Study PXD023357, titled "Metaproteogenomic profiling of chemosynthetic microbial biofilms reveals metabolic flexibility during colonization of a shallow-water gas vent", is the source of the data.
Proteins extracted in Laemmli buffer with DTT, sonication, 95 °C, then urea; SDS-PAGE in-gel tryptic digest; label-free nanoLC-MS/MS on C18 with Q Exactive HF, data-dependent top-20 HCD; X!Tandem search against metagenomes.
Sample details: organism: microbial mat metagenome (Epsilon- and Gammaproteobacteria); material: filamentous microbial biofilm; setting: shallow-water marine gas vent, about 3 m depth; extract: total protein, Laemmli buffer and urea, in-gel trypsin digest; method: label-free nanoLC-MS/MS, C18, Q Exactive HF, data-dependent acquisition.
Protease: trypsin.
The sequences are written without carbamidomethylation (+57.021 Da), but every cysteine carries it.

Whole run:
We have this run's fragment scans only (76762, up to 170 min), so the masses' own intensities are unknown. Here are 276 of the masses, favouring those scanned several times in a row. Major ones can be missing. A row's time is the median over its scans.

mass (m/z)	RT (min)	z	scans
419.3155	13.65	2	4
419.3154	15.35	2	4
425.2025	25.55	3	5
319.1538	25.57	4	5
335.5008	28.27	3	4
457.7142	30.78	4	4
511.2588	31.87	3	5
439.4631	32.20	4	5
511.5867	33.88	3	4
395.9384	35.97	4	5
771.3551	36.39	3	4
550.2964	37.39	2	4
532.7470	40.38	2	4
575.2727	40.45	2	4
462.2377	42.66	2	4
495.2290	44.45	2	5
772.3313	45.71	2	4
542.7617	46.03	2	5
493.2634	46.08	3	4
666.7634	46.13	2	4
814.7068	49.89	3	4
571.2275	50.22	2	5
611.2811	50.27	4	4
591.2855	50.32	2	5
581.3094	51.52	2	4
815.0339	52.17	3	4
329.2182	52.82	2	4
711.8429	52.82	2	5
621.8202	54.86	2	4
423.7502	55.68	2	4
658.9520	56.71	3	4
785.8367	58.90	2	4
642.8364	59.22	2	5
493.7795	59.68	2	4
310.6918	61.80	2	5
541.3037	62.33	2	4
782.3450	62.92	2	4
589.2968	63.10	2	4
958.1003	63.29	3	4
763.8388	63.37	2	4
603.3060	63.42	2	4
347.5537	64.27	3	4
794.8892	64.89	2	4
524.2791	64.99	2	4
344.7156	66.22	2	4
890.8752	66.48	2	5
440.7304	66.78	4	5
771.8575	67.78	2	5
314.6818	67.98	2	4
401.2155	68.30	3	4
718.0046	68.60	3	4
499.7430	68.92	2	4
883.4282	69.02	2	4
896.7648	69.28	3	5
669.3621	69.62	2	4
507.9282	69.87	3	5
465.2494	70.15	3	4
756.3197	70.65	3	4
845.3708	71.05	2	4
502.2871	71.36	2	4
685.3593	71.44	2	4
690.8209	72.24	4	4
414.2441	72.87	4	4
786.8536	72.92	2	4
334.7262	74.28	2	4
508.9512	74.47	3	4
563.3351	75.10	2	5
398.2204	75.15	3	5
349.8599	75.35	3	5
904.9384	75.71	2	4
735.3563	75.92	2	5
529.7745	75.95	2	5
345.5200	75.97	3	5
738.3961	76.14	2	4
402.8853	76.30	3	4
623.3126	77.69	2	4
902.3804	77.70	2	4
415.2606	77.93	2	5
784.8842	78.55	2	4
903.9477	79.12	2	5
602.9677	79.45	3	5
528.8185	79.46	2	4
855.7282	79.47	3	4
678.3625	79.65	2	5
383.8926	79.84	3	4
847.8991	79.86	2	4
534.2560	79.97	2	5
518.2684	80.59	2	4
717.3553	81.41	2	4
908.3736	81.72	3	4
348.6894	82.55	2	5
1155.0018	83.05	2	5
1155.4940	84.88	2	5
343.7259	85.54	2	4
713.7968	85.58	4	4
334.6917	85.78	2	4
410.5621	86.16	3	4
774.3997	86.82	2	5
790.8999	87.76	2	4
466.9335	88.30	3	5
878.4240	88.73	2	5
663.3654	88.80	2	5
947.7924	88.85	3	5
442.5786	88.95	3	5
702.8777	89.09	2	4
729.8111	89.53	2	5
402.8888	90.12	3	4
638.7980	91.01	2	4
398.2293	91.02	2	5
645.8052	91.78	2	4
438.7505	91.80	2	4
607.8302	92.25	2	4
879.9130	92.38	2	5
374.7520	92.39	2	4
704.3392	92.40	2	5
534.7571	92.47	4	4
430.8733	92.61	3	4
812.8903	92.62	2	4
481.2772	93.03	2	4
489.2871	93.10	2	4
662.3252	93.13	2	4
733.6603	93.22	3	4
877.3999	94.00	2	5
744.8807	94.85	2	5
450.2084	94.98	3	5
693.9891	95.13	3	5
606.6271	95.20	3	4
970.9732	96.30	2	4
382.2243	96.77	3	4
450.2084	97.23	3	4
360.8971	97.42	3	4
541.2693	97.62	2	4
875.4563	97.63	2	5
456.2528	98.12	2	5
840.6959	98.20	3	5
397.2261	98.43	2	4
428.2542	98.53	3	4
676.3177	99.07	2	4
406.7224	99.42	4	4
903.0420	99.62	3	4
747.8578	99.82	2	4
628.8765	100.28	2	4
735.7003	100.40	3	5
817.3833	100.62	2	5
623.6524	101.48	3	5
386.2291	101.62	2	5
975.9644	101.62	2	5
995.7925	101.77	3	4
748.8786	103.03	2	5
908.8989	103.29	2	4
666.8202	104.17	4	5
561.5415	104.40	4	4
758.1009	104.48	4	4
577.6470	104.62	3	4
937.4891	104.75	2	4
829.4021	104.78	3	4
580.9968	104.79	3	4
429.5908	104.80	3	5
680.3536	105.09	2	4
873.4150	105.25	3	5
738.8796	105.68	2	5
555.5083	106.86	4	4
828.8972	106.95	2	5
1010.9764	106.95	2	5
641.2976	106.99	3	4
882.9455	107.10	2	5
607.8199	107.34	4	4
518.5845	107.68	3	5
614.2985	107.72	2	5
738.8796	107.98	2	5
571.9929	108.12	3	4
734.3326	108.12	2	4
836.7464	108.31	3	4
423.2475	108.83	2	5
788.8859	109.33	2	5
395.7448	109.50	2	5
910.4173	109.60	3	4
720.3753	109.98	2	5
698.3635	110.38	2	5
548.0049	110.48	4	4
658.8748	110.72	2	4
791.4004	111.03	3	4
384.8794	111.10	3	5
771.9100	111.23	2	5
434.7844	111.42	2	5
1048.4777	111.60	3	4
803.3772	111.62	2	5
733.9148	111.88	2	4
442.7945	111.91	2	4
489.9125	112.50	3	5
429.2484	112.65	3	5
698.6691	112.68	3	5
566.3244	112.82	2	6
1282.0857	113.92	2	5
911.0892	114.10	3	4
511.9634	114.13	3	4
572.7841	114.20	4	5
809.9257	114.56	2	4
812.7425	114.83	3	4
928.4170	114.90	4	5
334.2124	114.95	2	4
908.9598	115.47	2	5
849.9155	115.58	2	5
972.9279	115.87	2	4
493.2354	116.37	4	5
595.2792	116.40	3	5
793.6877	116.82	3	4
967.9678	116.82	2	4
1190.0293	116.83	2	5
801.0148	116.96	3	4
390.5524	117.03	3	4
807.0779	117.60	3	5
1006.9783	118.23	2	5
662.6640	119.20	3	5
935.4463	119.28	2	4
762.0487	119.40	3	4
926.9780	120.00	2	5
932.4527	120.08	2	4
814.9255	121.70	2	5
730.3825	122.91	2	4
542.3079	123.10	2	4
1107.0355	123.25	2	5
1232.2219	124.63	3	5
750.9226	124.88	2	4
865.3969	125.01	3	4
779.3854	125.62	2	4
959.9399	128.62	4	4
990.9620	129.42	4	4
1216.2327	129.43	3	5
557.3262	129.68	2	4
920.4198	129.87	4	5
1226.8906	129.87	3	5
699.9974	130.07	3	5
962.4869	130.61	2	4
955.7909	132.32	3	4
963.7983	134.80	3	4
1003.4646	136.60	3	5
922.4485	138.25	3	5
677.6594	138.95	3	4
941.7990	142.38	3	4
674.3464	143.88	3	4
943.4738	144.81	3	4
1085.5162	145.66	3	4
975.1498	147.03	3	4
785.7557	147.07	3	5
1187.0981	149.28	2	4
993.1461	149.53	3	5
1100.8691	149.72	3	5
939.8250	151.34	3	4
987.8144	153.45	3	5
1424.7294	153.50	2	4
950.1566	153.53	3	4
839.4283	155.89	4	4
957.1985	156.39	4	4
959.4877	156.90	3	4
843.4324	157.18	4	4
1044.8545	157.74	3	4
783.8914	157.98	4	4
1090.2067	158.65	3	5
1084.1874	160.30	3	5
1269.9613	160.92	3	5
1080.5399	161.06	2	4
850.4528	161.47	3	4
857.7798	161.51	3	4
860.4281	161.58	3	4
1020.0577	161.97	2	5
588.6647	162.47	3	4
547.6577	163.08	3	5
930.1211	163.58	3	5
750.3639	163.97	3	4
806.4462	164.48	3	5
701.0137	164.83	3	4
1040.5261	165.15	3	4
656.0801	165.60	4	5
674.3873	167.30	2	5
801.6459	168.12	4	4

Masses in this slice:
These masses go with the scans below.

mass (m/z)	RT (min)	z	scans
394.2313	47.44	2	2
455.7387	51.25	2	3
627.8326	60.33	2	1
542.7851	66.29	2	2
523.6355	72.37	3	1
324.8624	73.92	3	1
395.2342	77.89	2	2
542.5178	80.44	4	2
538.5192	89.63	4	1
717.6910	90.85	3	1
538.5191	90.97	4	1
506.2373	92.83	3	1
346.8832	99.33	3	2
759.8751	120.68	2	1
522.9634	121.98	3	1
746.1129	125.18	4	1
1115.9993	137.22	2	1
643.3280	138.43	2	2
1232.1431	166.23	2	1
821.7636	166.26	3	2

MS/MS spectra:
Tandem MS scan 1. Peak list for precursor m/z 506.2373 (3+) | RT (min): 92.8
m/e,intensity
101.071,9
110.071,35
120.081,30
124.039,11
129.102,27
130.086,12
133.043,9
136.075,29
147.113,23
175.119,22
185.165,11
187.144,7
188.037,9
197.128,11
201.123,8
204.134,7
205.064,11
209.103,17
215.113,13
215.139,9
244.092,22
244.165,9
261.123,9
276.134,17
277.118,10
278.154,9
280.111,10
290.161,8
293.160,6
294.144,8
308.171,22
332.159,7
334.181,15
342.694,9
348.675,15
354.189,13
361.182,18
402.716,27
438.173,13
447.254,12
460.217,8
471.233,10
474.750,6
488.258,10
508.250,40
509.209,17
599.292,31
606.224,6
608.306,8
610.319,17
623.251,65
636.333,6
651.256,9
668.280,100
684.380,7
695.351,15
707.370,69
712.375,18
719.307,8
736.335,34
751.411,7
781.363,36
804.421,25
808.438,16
Match: AHNDANILCFGER, almost certain, 99%
Fragment ions: 110.07 = imm H | 120.08 = imm F | 133.04 = imm C(cam) | 175.12 = y1 | 209.10 = b2 | 361.18 = y3 | 438.17 = b4 | 508.25 = y4 | 509.21 = b5 | 606.22 = b6-17 | 623.25 = b6 | 651.26 = y5-17 | 668.28 = y5 | 719.31 = b7-17 | 736.34 = b7 | 781.36 = y6

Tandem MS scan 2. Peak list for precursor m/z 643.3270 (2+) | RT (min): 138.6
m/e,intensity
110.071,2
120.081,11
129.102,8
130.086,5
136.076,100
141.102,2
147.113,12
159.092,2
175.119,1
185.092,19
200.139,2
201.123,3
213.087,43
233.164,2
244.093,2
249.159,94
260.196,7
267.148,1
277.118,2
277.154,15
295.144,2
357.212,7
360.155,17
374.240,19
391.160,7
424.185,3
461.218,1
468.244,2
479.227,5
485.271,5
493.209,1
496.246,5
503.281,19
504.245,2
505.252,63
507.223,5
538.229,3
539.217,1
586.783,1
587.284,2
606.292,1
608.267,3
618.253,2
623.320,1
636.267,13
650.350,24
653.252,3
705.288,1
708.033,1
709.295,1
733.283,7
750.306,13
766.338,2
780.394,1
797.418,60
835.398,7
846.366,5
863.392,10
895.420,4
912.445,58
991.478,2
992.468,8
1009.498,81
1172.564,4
Match: IYPDFFENLK, almost certain, 99%
Fragment ions: 120.08 = imm F | 129.10 = y1-18 | 130.09 = y1-17 | 136.08 = imm Y | 147.11 = y1 | 185.09 = internal-PD-28 | 213.09 = internal-PD | 244.09 = internal-EN | 249.16 = a2 | 260.20 = y2 | 267.15 = internal-FF-28 | 277.12 = internal-FE | 277.15 = b2 | 295.14 = internal-FF | 357.21 = y3-17 | 360.16 = internal-PDF | 374.24 = y3 | 391.16 = internal-FEN | 424.19 = internal-FFE | 485.27 = y4-18 | 496.25 = y8-18(2+) | 503.28 = y4 | 504.25 = internal-FENL | 505.25 = y8(2+) | 507.22 = internal-PDFF | 538.23 = internal-FFEN | 586.78 = y9(2+) | 587.28 = y9(2+) iso1 | 636.27 = internal-PDFFE | 650.35 = y5 | 750.31 = internal-PDFFEN | 780.39 = y6-17 | 797.42 = y6 | 895.42 = y7-17 | 912.45 = y7 | 991.48 = y8-18 | 992.47 = y8-17 | 1009.50 = y8 | 1172.56 = y9

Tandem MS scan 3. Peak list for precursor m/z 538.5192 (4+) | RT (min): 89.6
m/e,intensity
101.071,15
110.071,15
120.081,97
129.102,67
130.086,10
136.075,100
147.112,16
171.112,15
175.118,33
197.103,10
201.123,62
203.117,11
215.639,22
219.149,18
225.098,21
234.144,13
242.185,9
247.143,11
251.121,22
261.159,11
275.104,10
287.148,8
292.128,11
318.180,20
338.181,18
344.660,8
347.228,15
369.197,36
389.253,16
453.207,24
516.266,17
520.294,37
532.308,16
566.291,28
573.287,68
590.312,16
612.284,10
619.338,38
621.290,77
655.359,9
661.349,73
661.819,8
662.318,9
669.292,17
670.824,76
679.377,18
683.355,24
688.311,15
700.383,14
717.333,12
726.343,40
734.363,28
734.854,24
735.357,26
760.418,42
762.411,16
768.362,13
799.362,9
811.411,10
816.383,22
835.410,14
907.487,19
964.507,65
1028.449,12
Match: KLFMYQVGRPNEN[Deamidated]GFGHR, almost certain, 99%
Fragment ions: 101.07 = imm Q | 110.07 = imm H | 120.08 = imm F | 136.08 = imm Y | 175.12 = y1 | 242.19 = b2 | 261.16 = internal-LF | 287.15 = y5(2+) | 292.13 = internal-YQ | 344.66 = y6(2+) | 369.20 = y3 | 389.25 = b3 | 516.27 = y4 | 520.29 = b4 | 573.29 = y5 | 612.28 = y11-18(2+) | 621.29 = y11(2+) | 655.36 = a5 | 661.82 = y12-18(2+) | 662.32 = y12-18(2+) iso1 | 670.82 = y12(2+) | 683.36 = b5 | 688.31 = y6 | 726.34 = y13-17(2+) | 734.85 = y13(2+) | 735.36 = y13(2+) iso1 | 811.41 = b6 | 816.38 = y14(2+) | 1028.45 = y9

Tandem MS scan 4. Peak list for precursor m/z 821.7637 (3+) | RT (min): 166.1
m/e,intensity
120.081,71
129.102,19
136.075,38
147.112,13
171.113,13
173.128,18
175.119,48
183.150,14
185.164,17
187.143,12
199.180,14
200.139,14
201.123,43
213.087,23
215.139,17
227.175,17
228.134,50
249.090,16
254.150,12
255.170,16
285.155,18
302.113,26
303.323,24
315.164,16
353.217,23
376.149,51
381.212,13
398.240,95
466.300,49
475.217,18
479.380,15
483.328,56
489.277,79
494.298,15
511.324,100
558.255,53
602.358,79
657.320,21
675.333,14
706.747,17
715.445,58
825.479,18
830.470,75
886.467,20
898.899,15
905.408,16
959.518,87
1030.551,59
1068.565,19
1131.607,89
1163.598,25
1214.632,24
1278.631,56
Match: LGLNIPDYVTVM[Oxidation]TAEDIINTVR, almost certain, 99%
Fragment ions: 136.08 = imm Y | 171.11 = b2 | 173.13 = internal-VT-28 | 175.12 = y1 | 199.18 = internal-II-28 | 200.14 = internal-LN-28 | 201.12 = internal-VT | 213.09 = internal-PD | 227.18 = internal-II | 228.13 = internal-LN | 249.09 = internal-M[Oxidation]T | 285.16 = internal-GLN | 315.16 = internal-NTV | 376.15 = internal-PDY | 381.21 = b4-17 | 398.24 = b4 | 475.22 = internal-PDYV | 483.33 = a5 | 489.28 = y4 | 494.30 = b5-17 | 511.32 = b5 | 602.36 = y5 | 675.33 = internal-PDYVTV | 715.45 = y6 | 830.47 = y7 | 886.47 = b8 | 959.52 = y8 | 1030.55 = y9 | 1068.57 = b10-18 | 1131.61 = y10 | 1214.63 = y11-64 | 1278.63 = y11

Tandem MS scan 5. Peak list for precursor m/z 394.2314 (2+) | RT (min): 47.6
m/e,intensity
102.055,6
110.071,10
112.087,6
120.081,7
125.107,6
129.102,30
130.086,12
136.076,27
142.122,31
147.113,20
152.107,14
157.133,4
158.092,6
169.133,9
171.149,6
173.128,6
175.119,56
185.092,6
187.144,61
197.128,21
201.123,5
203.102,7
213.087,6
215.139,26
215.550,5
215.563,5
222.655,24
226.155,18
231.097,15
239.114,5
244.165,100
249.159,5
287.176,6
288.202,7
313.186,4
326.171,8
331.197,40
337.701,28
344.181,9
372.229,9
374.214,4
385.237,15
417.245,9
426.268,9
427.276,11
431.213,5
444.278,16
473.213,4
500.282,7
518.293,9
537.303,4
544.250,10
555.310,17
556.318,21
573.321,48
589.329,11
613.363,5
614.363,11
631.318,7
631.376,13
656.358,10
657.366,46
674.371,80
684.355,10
Match: no reliable match

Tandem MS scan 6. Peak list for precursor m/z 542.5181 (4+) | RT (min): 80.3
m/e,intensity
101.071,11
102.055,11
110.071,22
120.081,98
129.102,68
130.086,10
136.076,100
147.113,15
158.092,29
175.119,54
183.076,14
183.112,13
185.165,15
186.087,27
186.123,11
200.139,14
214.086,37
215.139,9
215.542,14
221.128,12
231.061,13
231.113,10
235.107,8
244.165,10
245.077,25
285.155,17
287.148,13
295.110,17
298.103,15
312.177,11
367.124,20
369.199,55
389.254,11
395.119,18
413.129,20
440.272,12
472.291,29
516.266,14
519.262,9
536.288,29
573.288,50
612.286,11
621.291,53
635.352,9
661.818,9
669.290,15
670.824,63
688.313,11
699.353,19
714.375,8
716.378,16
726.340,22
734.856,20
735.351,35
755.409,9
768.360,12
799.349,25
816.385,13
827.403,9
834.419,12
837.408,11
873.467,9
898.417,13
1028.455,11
Relative to scan 3, this peptide measures about 16.00 Da heavier. Shared peaks include scan 3's y5, y5(2+), y6, y9, y11(2+), y12(2+), y13(2+) and y14(2+). Shifted by that mass: scan 3's b4 to 536.29, b5 to 699.35, b6 to 827.40.
Match: KLFM[Oxidation]YQVGRPNEN[Deamidated]GFGHR, almost certain, 99%
Fragment ions: 101.07 = imm Q | 102.06 = imm E | 110.07 = imm H | 120.08 = imm F | 136.08 = imm Y | 158.09 = y1-17 | 175.12 = y1 | 186.12 = b3-18(2+) | 245.08 = internal-EN[Deamidated] | 285.16 = internal-QVG | 287.15 = y5(2+) | 295.11 = internal-FM[Oxidation] | 312.18 = y2 | 369.20 = y3 | 389.25 = b3 | 472.29 = b4-64 | 516.27 = y4 | 519.26 = b4-17 | 536.29 = b4 | 573.29 = y5 | 612.29 = y11-18(2+) | 621.29 = y11(2+) | 635.35 = b5-64 | 661.82 = y12-18(2+) | 670.82 = y12(2+) | 688.31 = y6 | 699.35 = b5 | 726.34 = y13-17(2+) | 734.86 = y13(2+) | 735.35 = y13(2+) iso1 | 799.35 = y7-18 | 816.39 = y14(2+) | 827.40 = b6 | 1028.46 = y9

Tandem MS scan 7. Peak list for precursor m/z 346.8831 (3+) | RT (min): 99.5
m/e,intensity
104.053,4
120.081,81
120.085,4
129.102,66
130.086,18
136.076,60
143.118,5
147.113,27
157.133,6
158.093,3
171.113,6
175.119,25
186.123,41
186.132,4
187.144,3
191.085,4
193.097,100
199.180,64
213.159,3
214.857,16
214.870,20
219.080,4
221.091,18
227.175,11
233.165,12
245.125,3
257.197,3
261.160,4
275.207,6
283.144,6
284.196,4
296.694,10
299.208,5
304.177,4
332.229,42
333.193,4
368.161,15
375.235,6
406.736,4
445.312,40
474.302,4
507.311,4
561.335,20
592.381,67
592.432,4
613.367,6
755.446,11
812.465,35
Match: LIGYFLGKK, almost certain, 99%
Fragment ions: 120.08 = imm F | 129.10 = y1-18 | 130.09 = y1-17 | 136.08 = imm Y | 143.12 = internal-IG-28 | 147.11 = y1 | 171.11 = internal-IG | 186.12 = internal-GK | 193.10 = internal-GY-28 | 199.18 = a2 | 221.09 = internal-GY | 227.18 = b2 | 233.17 = internal-FL-28 | 257.20 = y2-18 | 261.16 = internal-FL | 275.21 = y2 | 284.20 = b3 | 296.69 = y5(2+) | 299.21 = internal-LGK | 332.23 = y3 | 368.16 = internal-GYF | 406.74 = y7(2+) | 445.31 = y4 | 592.38 = y5 | 755.45 = y6 | 812.47 = y7

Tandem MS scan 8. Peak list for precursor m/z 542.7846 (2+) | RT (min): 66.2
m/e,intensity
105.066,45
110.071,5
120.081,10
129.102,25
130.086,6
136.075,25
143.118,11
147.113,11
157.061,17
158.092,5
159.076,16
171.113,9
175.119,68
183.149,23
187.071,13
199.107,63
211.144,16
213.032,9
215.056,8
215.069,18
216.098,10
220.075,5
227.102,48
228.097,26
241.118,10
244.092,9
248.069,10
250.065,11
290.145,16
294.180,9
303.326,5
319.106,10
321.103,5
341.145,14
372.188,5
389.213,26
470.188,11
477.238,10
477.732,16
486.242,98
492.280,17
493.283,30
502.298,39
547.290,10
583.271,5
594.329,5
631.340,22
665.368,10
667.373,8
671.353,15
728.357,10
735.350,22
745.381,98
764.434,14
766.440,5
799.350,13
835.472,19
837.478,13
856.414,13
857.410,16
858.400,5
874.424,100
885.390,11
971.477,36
Match: LPENELVDR, highly likely, 90%; or LPEDQLVDR, less likely, 5%
The fragments do not clearly separate these candidates.
Fragment ions (best match): 158.09 = y1-17 | 175.12 = y1 | 183.15 = a2 | 199.11 = internal-PE-28 | 211.14 = b2 | 216.10 = internal-EN-28 | 227.10 = internal-PE | 244.09 = internal-EN | 290.15 = y2 | 341.15 = internal-PEN | 372.19 = y3-17 | 389.21 = y3 | 470.19 = internal-PENE | 477.24 = y8-18(2+) | 477.73 = y8-17(2+) | 486.24 = y8(2+) | 502.30 = y4 | 583.27 = b5 | 631.34 = y5 | 728.36 = y6-17 | 745.38 = y6 | 856.41 = y7-18 | 874.42 = y7 | 971.48 = y8

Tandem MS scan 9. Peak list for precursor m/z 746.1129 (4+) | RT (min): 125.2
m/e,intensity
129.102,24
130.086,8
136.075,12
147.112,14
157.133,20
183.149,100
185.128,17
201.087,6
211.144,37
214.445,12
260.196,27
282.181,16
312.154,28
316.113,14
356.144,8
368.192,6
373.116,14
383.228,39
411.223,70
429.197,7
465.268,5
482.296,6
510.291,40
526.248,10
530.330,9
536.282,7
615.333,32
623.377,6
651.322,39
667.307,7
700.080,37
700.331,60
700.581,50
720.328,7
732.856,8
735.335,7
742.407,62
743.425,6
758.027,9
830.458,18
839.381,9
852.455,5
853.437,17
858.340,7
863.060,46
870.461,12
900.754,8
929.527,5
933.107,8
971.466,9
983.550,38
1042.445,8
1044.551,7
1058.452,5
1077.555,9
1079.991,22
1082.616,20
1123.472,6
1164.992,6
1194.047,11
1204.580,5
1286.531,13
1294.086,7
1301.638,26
Match: LAPIAEDLGCADRLYPCDVSKPEEIK, carrying a sodium ion in place of a proton (+21.982 Da) at an undetermined site, highly likely, 90%
Fragment ions: 129.10 = y1-18 | 130.09 = y1-17 | 136.08 = imm Y | 147.11 = y1 | 157.13 = a2 | 185.13 = b2 | 260.20 = y2 | 282.18 = b3 | 316.11 = internal-AED | 356.14 = internal-PEE | 373.12 = internal-PCD | 411.22 = internal-PIAE | 429.20 = internal-IAED | 465.27 = y8(2+) | 526.25 = internal-PIAED | 615.33 = y5 | 651.32 = y11(2+) | 700.08 = y24(4+) | 700.33 = y24(4+) iso1 | 700.58 = y24(4+) iso2 | 720.33 = y18(3+) | 732.86 = y12(2+) | 743.43 = y6 | 758.03 = y19(3+) | 830.46 = y7 | 839.38 = y21(3+) | 863.06 = y22(3+) | 900.75 = y23(3+) | 929.53 = y8 | 933.11 = y24(3+) | 971.47 = y16(2+) | 1044.55 = y9 | 1079.99 = y18(2+) | 1194.05 = y20(2+) | 1204.58 = y10 | 1294.09 = y22(2+) | 1301.64 = y11

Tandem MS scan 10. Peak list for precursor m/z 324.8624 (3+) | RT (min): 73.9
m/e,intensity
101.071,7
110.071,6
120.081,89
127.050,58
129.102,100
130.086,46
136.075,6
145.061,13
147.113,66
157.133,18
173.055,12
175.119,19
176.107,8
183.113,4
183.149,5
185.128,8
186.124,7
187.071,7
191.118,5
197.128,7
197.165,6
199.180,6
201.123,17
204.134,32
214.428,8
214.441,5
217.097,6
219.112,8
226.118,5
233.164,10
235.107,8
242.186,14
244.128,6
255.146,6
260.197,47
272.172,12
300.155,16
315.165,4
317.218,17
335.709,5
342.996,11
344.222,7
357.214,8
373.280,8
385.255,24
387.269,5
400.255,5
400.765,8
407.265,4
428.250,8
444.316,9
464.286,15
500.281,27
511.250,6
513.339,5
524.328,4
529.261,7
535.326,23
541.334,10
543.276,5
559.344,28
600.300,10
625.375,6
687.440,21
Match: GDLKDALLK, almost certain, 99%
Fragment ions: 129.10 = y1-18 | 130.09 = y1-17 | 145.06 = a2 | 147.11 = y1 | 173.06 = b2 | 242.19 = y2-18 | 260.20 = y2 | 300.16 = internal-DAL | 315.17 = internal-KDA | 335.71 = y6-17(2+) | 344.22 = y6(2+) | 357.21 = internal-DLK | 373.28 = y3 | 400.77 = y7(2+) | 428.25 = internal-LKDA | 444.32 = y4 | 511.25 = b5-18 | 529.26 = b5 | 541.33 = y5-18 | 559.34 = y5 | 600.30 = b6 | 687.44 = y6

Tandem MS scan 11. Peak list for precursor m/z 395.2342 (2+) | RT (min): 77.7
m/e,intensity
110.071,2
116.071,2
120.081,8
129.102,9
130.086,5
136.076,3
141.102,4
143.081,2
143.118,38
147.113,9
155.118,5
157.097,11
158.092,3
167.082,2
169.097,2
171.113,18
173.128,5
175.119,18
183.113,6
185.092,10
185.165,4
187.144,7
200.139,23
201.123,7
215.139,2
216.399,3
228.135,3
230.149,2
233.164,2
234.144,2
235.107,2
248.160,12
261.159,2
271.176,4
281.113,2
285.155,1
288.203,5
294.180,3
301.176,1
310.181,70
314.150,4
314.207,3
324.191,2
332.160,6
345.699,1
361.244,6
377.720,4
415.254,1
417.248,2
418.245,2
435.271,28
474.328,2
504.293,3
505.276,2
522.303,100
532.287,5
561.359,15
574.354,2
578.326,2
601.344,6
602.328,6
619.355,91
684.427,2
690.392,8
Match: VAPSFLR, highly likely, 85%; or VAPSFIR, less likely, 10%
Leucine and isoleucine cannot be told apart here.
Fragment ions (best match): 120.08 = imm F | 141.10 = internal-AP-28 | 143.12 = a2 | 157.10 = internal-PS-28 | 158.09 = y1-17 | 167.08 = internal-PS-18 | 169.10 = internal-AP | 171.11 = b2 | 175.12 = y1 | 185.09 = internal-PS | 233.16 = internal-FL-28 | 235.11 = internal-SF | 261.16 = internal-FL | 271.18 = y2-17 | 288.20 = y2 | 301.18 = y5-18(2+) | 310.18 = y5(2+) | 314.15 = internal-PSF-18 | 332.16 = internal-PSF | 345.70 = y6(2+) | 418.25 = y3-17 | 435.27 = y3 | 504.29 = y4-18 | 505.28 = y4-17 | 522.30 = y4 | 601.34 = y5-18 | 602.33 = y5-17 | 619.36 = y5 | 690.39 = y6

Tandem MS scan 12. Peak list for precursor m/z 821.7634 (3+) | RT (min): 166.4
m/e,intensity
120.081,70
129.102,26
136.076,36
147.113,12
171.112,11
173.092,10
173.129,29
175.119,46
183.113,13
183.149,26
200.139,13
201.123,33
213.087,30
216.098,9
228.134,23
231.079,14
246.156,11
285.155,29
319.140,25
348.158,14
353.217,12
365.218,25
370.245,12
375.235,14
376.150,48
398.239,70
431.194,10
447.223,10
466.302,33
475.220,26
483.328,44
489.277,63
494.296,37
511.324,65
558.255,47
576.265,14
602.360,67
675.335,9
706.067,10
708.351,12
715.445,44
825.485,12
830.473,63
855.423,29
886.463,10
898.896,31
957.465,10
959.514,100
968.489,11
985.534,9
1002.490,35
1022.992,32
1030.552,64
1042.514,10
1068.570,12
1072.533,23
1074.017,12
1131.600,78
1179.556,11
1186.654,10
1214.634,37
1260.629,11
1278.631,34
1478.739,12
The same precursor as scan 4 and at about the same time. Recurring here: scan 4's y4, y5, y6, y7, y8, y9, y10 and y11.
Match: LGLNIPDYVTVM[Oxidation]TAEDIINTVR, almost certain, 99%
Fragment ions: 136.08 = imm Y | 171.11 = b2 | 173.09 = internal-TA | 173.13 = internal-VT-28 | 175.12 = y1 | 183.11 = internal-VT-18 | 200.14 = internal-LN-28 | 201.12 = internal-VT | 213.09 = internal-PD | 216.10 = internal-NT | 228.13 = internal-LN | 285.16 = internal-GLN | 348.16 = internal-TVM[Oxidation] | 370.25 = a4 | 375.24 = y3 | 376.15 = internal-PDY | 398.24 = b4 | 447.22 = internal-VTVM[Oxidation] | 475.22 = internal-PDYV | 483.33 = a5 | 489.28 = y4 | 494.30 = b5-17 | 511.32 = b5 | 576.27 = internal-PDYVT | 602.36 = y5 | 675.34 = internal-PDYVTV | 715.45 = y6 | 830.47 = y7 | 886.46 = b8 | 959.51 = y8 | 985.53 = b9 | 1030.55 = y9 | 1068.57 = b10-18 | 1131.60 = y10 | 1214.63 = y11-64 | 1260.63 = y11-18 | 1278.63 = y11 | 1478.74 = y13

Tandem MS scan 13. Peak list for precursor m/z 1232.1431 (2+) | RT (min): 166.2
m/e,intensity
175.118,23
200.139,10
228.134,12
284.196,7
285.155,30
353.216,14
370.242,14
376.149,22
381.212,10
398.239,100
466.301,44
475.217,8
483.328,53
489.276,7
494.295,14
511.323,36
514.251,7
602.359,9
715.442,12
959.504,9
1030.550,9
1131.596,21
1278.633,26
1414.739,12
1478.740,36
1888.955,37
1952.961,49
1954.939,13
Same neutral mass as scan 4, at another charge and at about the same time. The peaks in common include that scan's y1, y4, y5, y6, y8, y9, y10 and y11.
Match: LGLNIPDYVTVM[Oxidation]TAEDIINTVR, almost certain, 99%
Fragment ions: 175.12 = y1 | 200.14 = internal-LN-28 | 228.13 = internal-LN | 284.20 = b3 | 285.16 = internal-GLN | 370.24 = a4 | 376.15 = internal-PDY | 381.21 = b4-17 | 398.24 = b4 | 475.22 = internal-PDYV | 483.33 = a5 | 489.28 = y4 | 494.30 = b5-17 | 511.32 = b5 | 602.36 = y5 | 715.44 = y6 | 959.50 = y8 | 1030.55 = y9 | 1131.60 = y10 | 1278.63 = y11 | 1478.74 = y13 | 1888.96 = y17-64 | 1952.96 = y17

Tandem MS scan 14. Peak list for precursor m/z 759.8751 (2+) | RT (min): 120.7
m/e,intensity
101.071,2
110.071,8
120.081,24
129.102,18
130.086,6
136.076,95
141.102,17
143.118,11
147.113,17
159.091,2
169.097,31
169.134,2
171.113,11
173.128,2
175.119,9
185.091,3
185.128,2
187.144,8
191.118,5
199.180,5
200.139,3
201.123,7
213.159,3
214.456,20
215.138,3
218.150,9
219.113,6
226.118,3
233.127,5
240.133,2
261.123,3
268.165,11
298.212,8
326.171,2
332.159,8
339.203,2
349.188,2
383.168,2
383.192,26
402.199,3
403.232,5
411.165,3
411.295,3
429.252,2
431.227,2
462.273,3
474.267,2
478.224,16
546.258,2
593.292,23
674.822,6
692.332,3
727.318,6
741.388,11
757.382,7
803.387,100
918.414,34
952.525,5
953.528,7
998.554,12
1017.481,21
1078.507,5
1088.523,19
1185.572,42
Match: GIYPAVDPLDS[Formyl]TSR, less likely, 30%; or GIYPAVDPLDSTS[Formyl]R, less likely, 30%; or GIYPAVDPLDST[Formyl]SR, less likely, 25%
Positional isomers that this scan does not fully resolve.
Fragment ions (best match): 136.08 = imm Y | 141.10 = internal-PA-28 | 143.12 = a2 | 169.10 = internal-PA | 171.11 = b2 | 175.12 = y1 | 233.13 = internal-YP-28 | 261.12 = internal-YP | 268.17 = internal-PAV | 326.17 = internal-DPL | 332.16 = internal-YPA | 383.19 = internal-PAVD | 402.20 = y7(2+) | 403.23 = a4 | 431.23 = b4 | 478.22 = y4 | 593.29 = y11(2+) | 674.82 = y12(2+) | 803.39 = y7 | 918.41 = y8 | 1017.48 = y9 | 1088.52 = y10 | 1185.57 = y11

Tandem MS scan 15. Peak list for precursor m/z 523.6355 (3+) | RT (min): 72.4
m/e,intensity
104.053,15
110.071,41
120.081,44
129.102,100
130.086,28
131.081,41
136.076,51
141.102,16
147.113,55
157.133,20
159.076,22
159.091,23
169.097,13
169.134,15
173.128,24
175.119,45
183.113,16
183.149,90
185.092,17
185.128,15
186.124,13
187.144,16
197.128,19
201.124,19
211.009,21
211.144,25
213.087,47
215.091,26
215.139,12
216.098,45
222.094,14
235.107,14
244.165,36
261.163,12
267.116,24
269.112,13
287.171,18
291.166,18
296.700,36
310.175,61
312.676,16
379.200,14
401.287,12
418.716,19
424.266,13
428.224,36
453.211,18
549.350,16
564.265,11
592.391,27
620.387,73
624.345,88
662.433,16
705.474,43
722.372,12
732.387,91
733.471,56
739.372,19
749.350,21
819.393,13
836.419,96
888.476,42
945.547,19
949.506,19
Match: APVRPVLPDPVHGSK, almost certain, 99%
Fragment ions: 110.07 = imm H | 129.10 = y1-18 | 130.09 = y1-17 | 141.10 = a2 | 147.11 = y1 | 169.10 = b2 | 261.16 = b5(2+) | 291.17 = y3 | 312.68 = y6(2+) | 418.72 = y8(2+) | 424.27 = b4 | 428.22 = y4 | 549.35 = internal-PVRPV | 592.39 = a6 | 620.39 = b6 | 624.35 = y6 | 662.43 = internal-PVRPVL | 705.47 = a7 | 733.47 = b7 | 739.37 = y7 | 819.39 = y8-17 | 836.42 = y8 | 945.55 = b9 | 949.51 = y9

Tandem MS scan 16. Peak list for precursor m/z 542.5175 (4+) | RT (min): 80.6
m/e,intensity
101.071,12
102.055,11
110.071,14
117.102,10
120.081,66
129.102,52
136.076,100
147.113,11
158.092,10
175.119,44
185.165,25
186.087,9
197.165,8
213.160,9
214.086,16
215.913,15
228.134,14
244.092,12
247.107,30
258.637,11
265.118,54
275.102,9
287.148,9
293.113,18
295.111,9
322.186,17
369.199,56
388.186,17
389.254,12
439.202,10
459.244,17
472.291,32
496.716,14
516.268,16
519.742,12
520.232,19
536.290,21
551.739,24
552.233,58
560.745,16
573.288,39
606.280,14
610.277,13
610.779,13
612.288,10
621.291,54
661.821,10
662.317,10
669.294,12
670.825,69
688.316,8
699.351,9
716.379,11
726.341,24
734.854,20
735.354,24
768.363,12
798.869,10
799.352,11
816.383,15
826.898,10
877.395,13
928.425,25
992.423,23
The same precursor as scan 6 and at about the same time. Recurring here: scan 6's y4, y5, y5(2+), y6, y11(2+), y12(2+), y13(2+) and y14(2+).
Match: KLFM[Oxidation]YQVGRPNEN[Deamidated]GFGHR, almost certain, 99%
Fragment ions: 101.07 = imm Q | 102.06 = imm E | 110.07 = imm H | 120.08 = imm F | 136.08 = imm Y | 158.09 = y1-17 | 175.12 = y1 | 228.13 = internal-QV | 244.09 = internal-NE | 258.64 = y4(2+) | 287.15 = y5(2+) | 295.11 = internal-FM[Oxidation] | 369.20 = y3 | 389.25 = b3 | 472.29 = b4-64 | 516.27 = y4 | 536.29 = b4 | 573.29 = y5 | 612.29 = y11-18(2+) | 621.29 = y11(2+) | 661.82 = y12-18(2+) | 662.32 = y12-17(2+) | 670.83 = y12(2+) | 688.32 = y6 | 699.35 = b5 | 726.34 = y13-17(2+) | 734.85 = y13(2+) | 735.35 = y13(2+) iso1 | 799.35 = y7-18 | 816.38 = y14(2+)

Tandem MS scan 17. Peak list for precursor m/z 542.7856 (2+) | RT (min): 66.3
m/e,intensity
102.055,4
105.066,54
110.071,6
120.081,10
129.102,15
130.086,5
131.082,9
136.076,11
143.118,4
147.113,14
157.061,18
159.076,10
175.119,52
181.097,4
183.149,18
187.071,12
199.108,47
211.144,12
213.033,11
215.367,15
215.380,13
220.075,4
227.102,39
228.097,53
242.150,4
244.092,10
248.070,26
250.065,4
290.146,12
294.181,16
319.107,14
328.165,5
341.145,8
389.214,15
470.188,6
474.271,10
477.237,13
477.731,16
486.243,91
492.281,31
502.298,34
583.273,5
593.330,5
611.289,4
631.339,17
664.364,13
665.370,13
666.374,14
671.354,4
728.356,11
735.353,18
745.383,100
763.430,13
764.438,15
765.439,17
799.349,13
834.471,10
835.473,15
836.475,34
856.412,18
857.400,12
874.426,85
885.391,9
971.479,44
The same precursor as scan 8 and at about the same time. Recurring here: scan 8's y2, y3, y4, y5, y6, y7, y8 and y8(2+).
Match: LPENELVDR, highly likely, 90%; or LPEDQLVDR, less likely, 10%
The fragments do not clearly separate these candidates.
Fragment ions (best match): 102.06 = imm E | 175.12 = y1 | 183.15 = a2 | 199.11 = internal-PE-28 | 211.14 = b2 | 227.10 = internal-PE | 244.09 = internal-EN | 290.15 = y2 | 341.15 = internal-PEN | 389.21 = y3 | 470.19 = internal-PENE | 477.24 = y8-18(2+) | 477.73 = y8-17(2+) | 486.24 = y8(2+) | 502.30 = y4 | 583.27 = b5 | 631.34 = y5 | 728.36 = y6-17 | 745.38 = y6 | 856.41 = y7-18 | 857.40 = y7-17 | 874.43 = y7 | 971.48 = y8

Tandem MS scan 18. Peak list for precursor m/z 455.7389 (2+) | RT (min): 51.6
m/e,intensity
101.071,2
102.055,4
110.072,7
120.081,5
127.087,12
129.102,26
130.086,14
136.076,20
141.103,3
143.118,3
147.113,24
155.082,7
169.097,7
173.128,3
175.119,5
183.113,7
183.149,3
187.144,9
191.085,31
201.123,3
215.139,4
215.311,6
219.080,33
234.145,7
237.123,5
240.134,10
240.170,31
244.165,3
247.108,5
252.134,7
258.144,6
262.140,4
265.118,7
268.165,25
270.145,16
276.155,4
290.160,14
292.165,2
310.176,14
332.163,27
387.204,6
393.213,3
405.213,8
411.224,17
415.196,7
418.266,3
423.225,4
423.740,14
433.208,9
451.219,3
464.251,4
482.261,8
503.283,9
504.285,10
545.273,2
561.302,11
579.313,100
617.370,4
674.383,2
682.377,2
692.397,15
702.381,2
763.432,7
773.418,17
Match: M[Oxidation]AIPATYK, almost certain, 99%
Fragment ions: 129.10 = y1-18 | 130.09 = y1-17 | 136.08 = imm Y | 141.10 = internal-PA-28 | 147.11 = y1 | 155.08 = b2-64 | 169.10 = internal-PA | 191.09 = a2 | 219.08 = b2 | 237.12 = internal-TY-28 | 247.11 = internal-TY-18 | 252.13 = internal-PAT-18 | 265.12 = internal-TY | 268.17 = b3-64 | 270.15 = internal-PAT | 290.16 = y5(2+) | 292.17 = y2-18 | 310.18 = y2 | 332.16 = b3 | 393.21 = y3-18 | 411.22 = y3 | 423.74 = precursor-64(2+) | 433.21 = internal-PATY | 464.25 = y4-18 | 482.26 = y4 | 561.30 = y5-18 | 579.31 = y5 | 674.38 = y6-18 | 692.40 = y6 | 763.43 = y7

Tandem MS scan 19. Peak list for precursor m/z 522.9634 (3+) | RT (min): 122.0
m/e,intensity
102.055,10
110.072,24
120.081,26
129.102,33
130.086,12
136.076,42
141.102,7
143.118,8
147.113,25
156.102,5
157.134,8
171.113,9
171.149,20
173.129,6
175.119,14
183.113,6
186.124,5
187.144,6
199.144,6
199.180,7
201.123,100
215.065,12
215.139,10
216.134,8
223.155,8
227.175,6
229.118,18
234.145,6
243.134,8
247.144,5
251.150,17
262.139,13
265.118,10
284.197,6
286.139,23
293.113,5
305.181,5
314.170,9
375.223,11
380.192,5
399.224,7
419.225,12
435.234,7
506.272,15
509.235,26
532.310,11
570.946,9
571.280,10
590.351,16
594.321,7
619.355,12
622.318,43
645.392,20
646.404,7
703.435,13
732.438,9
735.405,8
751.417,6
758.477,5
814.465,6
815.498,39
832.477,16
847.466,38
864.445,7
Match: HLEELIELSKLDK, almost certain, 99%
Fragment ions: 102.06 = imm E | 110.07 = imm H | 129.10 = y1-18 | 130.09 = y1-17 | 147.11 = y1 | 223.16 = a2 | 251.15 = b2 | 262.14 = y2 | 375.22 = y3 | 380.19 = b3 | 509.24 = b4 | 590.35 = y5 | 594.32 = a5 | 622.32 = b5 | 703.44 = y6 | 735.41 = b6 | 814.47 = y7-18 | 832.48 = y7 | 864.45 = b7
Probable co-eluting peptide: VVDLLAPYR (2+, m/z 523.31): 175.12 = y1 | 199.14 = b2 | 314.17 = b3 | 435.23 = y3 | 506.27 = y4 | 619.36 = y5 | 732.44 = y6 | 847.47 = y7

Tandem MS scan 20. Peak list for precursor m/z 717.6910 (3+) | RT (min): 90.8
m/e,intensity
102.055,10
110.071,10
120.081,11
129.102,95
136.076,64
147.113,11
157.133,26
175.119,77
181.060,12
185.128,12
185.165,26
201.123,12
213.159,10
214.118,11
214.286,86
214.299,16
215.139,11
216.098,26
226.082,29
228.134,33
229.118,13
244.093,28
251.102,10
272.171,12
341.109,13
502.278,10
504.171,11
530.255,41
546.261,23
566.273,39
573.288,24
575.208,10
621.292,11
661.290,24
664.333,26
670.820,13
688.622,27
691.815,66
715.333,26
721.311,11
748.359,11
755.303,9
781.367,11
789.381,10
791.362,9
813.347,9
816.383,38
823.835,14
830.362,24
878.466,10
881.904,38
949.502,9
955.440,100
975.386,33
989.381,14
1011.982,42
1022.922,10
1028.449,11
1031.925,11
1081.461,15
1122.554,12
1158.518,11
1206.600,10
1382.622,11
The same neutral mass as scan 3, at another charge. The peaks in common include that scan's y1, y5, y9, y11(2+), y12(2+) and y14(2+).
Match: KLFMYQVGRPNEN[Deamidated]GFGHR, highly likely, 95%
Fragment ions: 102.06 = imm E | 110.07 = imm H | 120.08 = imm F | 136.08 = imm Y | 175.12 = y1 | 573.29 = y5 | 621.29 = y11(2+) | 670.82 = y12(2+) | 816.38 = y14(2+) | 881.90 = y15(2+) | 949.50 = b8-18 | 955.44 = y16(2+) | 1011.98 = y17(2+) | 1028.45 = y9

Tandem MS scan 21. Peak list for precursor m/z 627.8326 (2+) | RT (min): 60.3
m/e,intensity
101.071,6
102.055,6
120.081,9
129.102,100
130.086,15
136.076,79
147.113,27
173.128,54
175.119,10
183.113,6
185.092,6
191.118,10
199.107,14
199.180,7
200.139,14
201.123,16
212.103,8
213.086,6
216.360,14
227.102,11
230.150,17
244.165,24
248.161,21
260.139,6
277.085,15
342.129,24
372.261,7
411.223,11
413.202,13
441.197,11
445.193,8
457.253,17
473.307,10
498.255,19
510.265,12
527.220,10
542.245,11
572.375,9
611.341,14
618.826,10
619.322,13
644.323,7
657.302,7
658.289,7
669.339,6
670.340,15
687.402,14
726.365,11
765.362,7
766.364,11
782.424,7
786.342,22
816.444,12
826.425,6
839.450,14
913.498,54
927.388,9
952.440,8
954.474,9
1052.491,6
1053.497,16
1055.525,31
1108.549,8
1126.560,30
Match: unidentified

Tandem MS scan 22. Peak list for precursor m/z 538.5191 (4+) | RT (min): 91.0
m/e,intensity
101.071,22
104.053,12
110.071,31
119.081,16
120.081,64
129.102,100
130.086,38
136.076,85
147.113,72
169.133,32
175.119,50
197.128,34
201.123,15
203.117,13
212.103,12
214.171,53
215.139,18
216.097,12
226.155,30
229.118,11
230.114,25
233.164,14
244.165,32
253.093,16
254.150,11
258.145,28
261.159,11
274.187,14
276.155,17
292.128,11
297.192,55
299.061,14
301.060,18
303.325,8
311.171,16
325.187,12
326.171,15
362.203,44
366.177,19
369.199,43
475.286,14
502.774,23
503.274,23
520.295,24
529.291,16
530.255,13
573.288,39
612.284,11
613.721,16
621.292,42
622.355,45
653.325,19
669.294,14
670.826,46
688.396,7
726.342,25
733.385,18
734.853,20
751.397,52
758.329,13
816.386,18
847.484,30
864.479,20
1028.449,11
The same precursor as scan 3. Recurring here: that scan's y1, y3, y5, y9, y11(2+), y12(2+), y13(2+) and y14(2+).
Match: KLFMYQVGRPNEN[Deamidated]GFGHR, highly likely, 95%
Fragment ions: 101.07 = imm Q | 104.05 = imm M | 110.07 = imm H | 120.08 = imm F | 136.08 = imm Y | 175.12 = y1 | 369.20 = y3 | 520.30 = b4 | 573.29 = y5 | 612.28 = y11-18(2+) | 621.29 = y11(2+) | 670.83 = y12(2+) | 726.34 = y13-17(2+) | 734.85 = y13(2+) | 816.39 = y14(2+) | 1028.45 = y9

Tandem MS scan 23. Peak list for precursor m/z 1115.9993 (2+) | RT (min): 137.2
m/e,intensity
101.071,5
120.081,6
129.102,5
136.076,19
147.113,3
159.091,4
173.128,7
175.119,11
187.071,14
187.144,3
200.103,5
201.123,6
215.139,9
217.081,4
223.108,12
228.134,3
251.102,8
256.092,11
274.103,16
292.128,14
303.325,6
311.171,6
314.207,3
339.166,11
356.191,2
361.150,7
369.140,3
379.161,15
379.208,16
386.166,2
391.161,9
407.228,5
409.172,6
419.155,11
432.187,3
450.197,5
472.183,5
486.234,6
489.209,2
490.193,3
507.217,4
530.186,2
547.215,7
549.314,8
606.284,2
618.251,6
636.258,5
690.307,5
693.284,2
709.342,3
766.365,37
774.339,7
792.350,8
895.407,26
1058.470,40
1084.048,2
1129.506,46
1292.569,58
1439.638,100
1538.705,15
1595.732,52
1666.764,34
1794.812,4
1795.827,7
Match: GESYQAGVFYAYEGCGLGFR, almost certain, 99%
Fragment ions: 101.07 = imm Q | 120.08 = imm F | 136.08 = imm Y | 175.12 = y1 | 187.07 = b2 | 200.10 = internal-QA | 217.08 = internal-ES | 223.11 = internal-SY-28 | 228.13 = internal-AGV | 251.10 = internal-SY | 256.09 = b3-18 | 274.10 = b3 | 292.13 = internal-YQ | 356.19 = internal-QAGV | 361.15 = internal-SYQ-18 | 379.16 = internal-SYQ | 379.21 = y3 | 419.16 = b4-18 | 450.20 = internal-SYQA | 547.22 = b5-18 | 549.31 = y5 | 618.25 = b6-18 | 636.26 = b6 | 693.28 = b7 | 709.34 = y6 | 766.37 = y7 | 774.34 = b8-18 | 792.35 = b8 | 895.41 = y8 | 1058.47 = y9 | 1129.51 = y10 | 1292.57 = y11 | 1439.64 = y12 | 1538.71 = y13 | 1595.73 = y14 | 1666.76 = y15 | 1794.81 = y16 | 1795.83 = y16 iso1

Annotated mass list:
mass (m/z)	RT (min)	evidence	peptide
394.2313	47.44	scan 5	unlabelled
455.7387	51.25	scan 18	M[Oxidation]AIPATYK
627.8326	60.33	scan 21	unlabelled
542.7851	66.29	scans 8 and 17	LPENELVDR
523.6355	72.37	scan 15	APVRPVLPDPVHGSK
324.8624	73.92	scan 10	GDLKDALLK
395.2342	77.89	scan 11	VAPSFLR
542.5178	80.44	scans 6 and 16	KLFM[Oxidation]YQVGRPNEN[Deamidated]GFGHR
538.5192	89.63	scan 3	KLFMYQVGRPNEN[Deamidated]GFGHR
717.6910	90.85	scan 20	KLFMYQVGRPNEN[Deamidated]GFGHR
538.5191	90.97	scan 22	KLFMYQVGRPNEN[Deamidated]GFGHR
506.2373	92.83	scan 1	AHNDANILCFGER
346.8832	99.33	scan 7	LIGYFLGKK
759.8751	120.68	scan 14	GIYPAVDPLDS[Formyl]TSR (site uncertain)
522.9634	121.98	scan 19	HLEELIELSKLDK
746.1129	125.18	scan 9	LAPIAEDLGCADRLYPCDVSKPEEIK plus a sodium ion in place of a proton (+21.982 Da), site not determined
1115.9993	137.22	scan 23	GESYQAGVFYAYEGCGLGFR
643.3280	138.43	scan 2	IYPDFFENLK
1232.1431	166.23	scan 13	LGLNIPDYVTVM[Oxidation]TAEDIINTVR
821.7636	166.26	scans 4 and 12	LGLNIPDYVTVM[Oxidation]TAEDIINTVR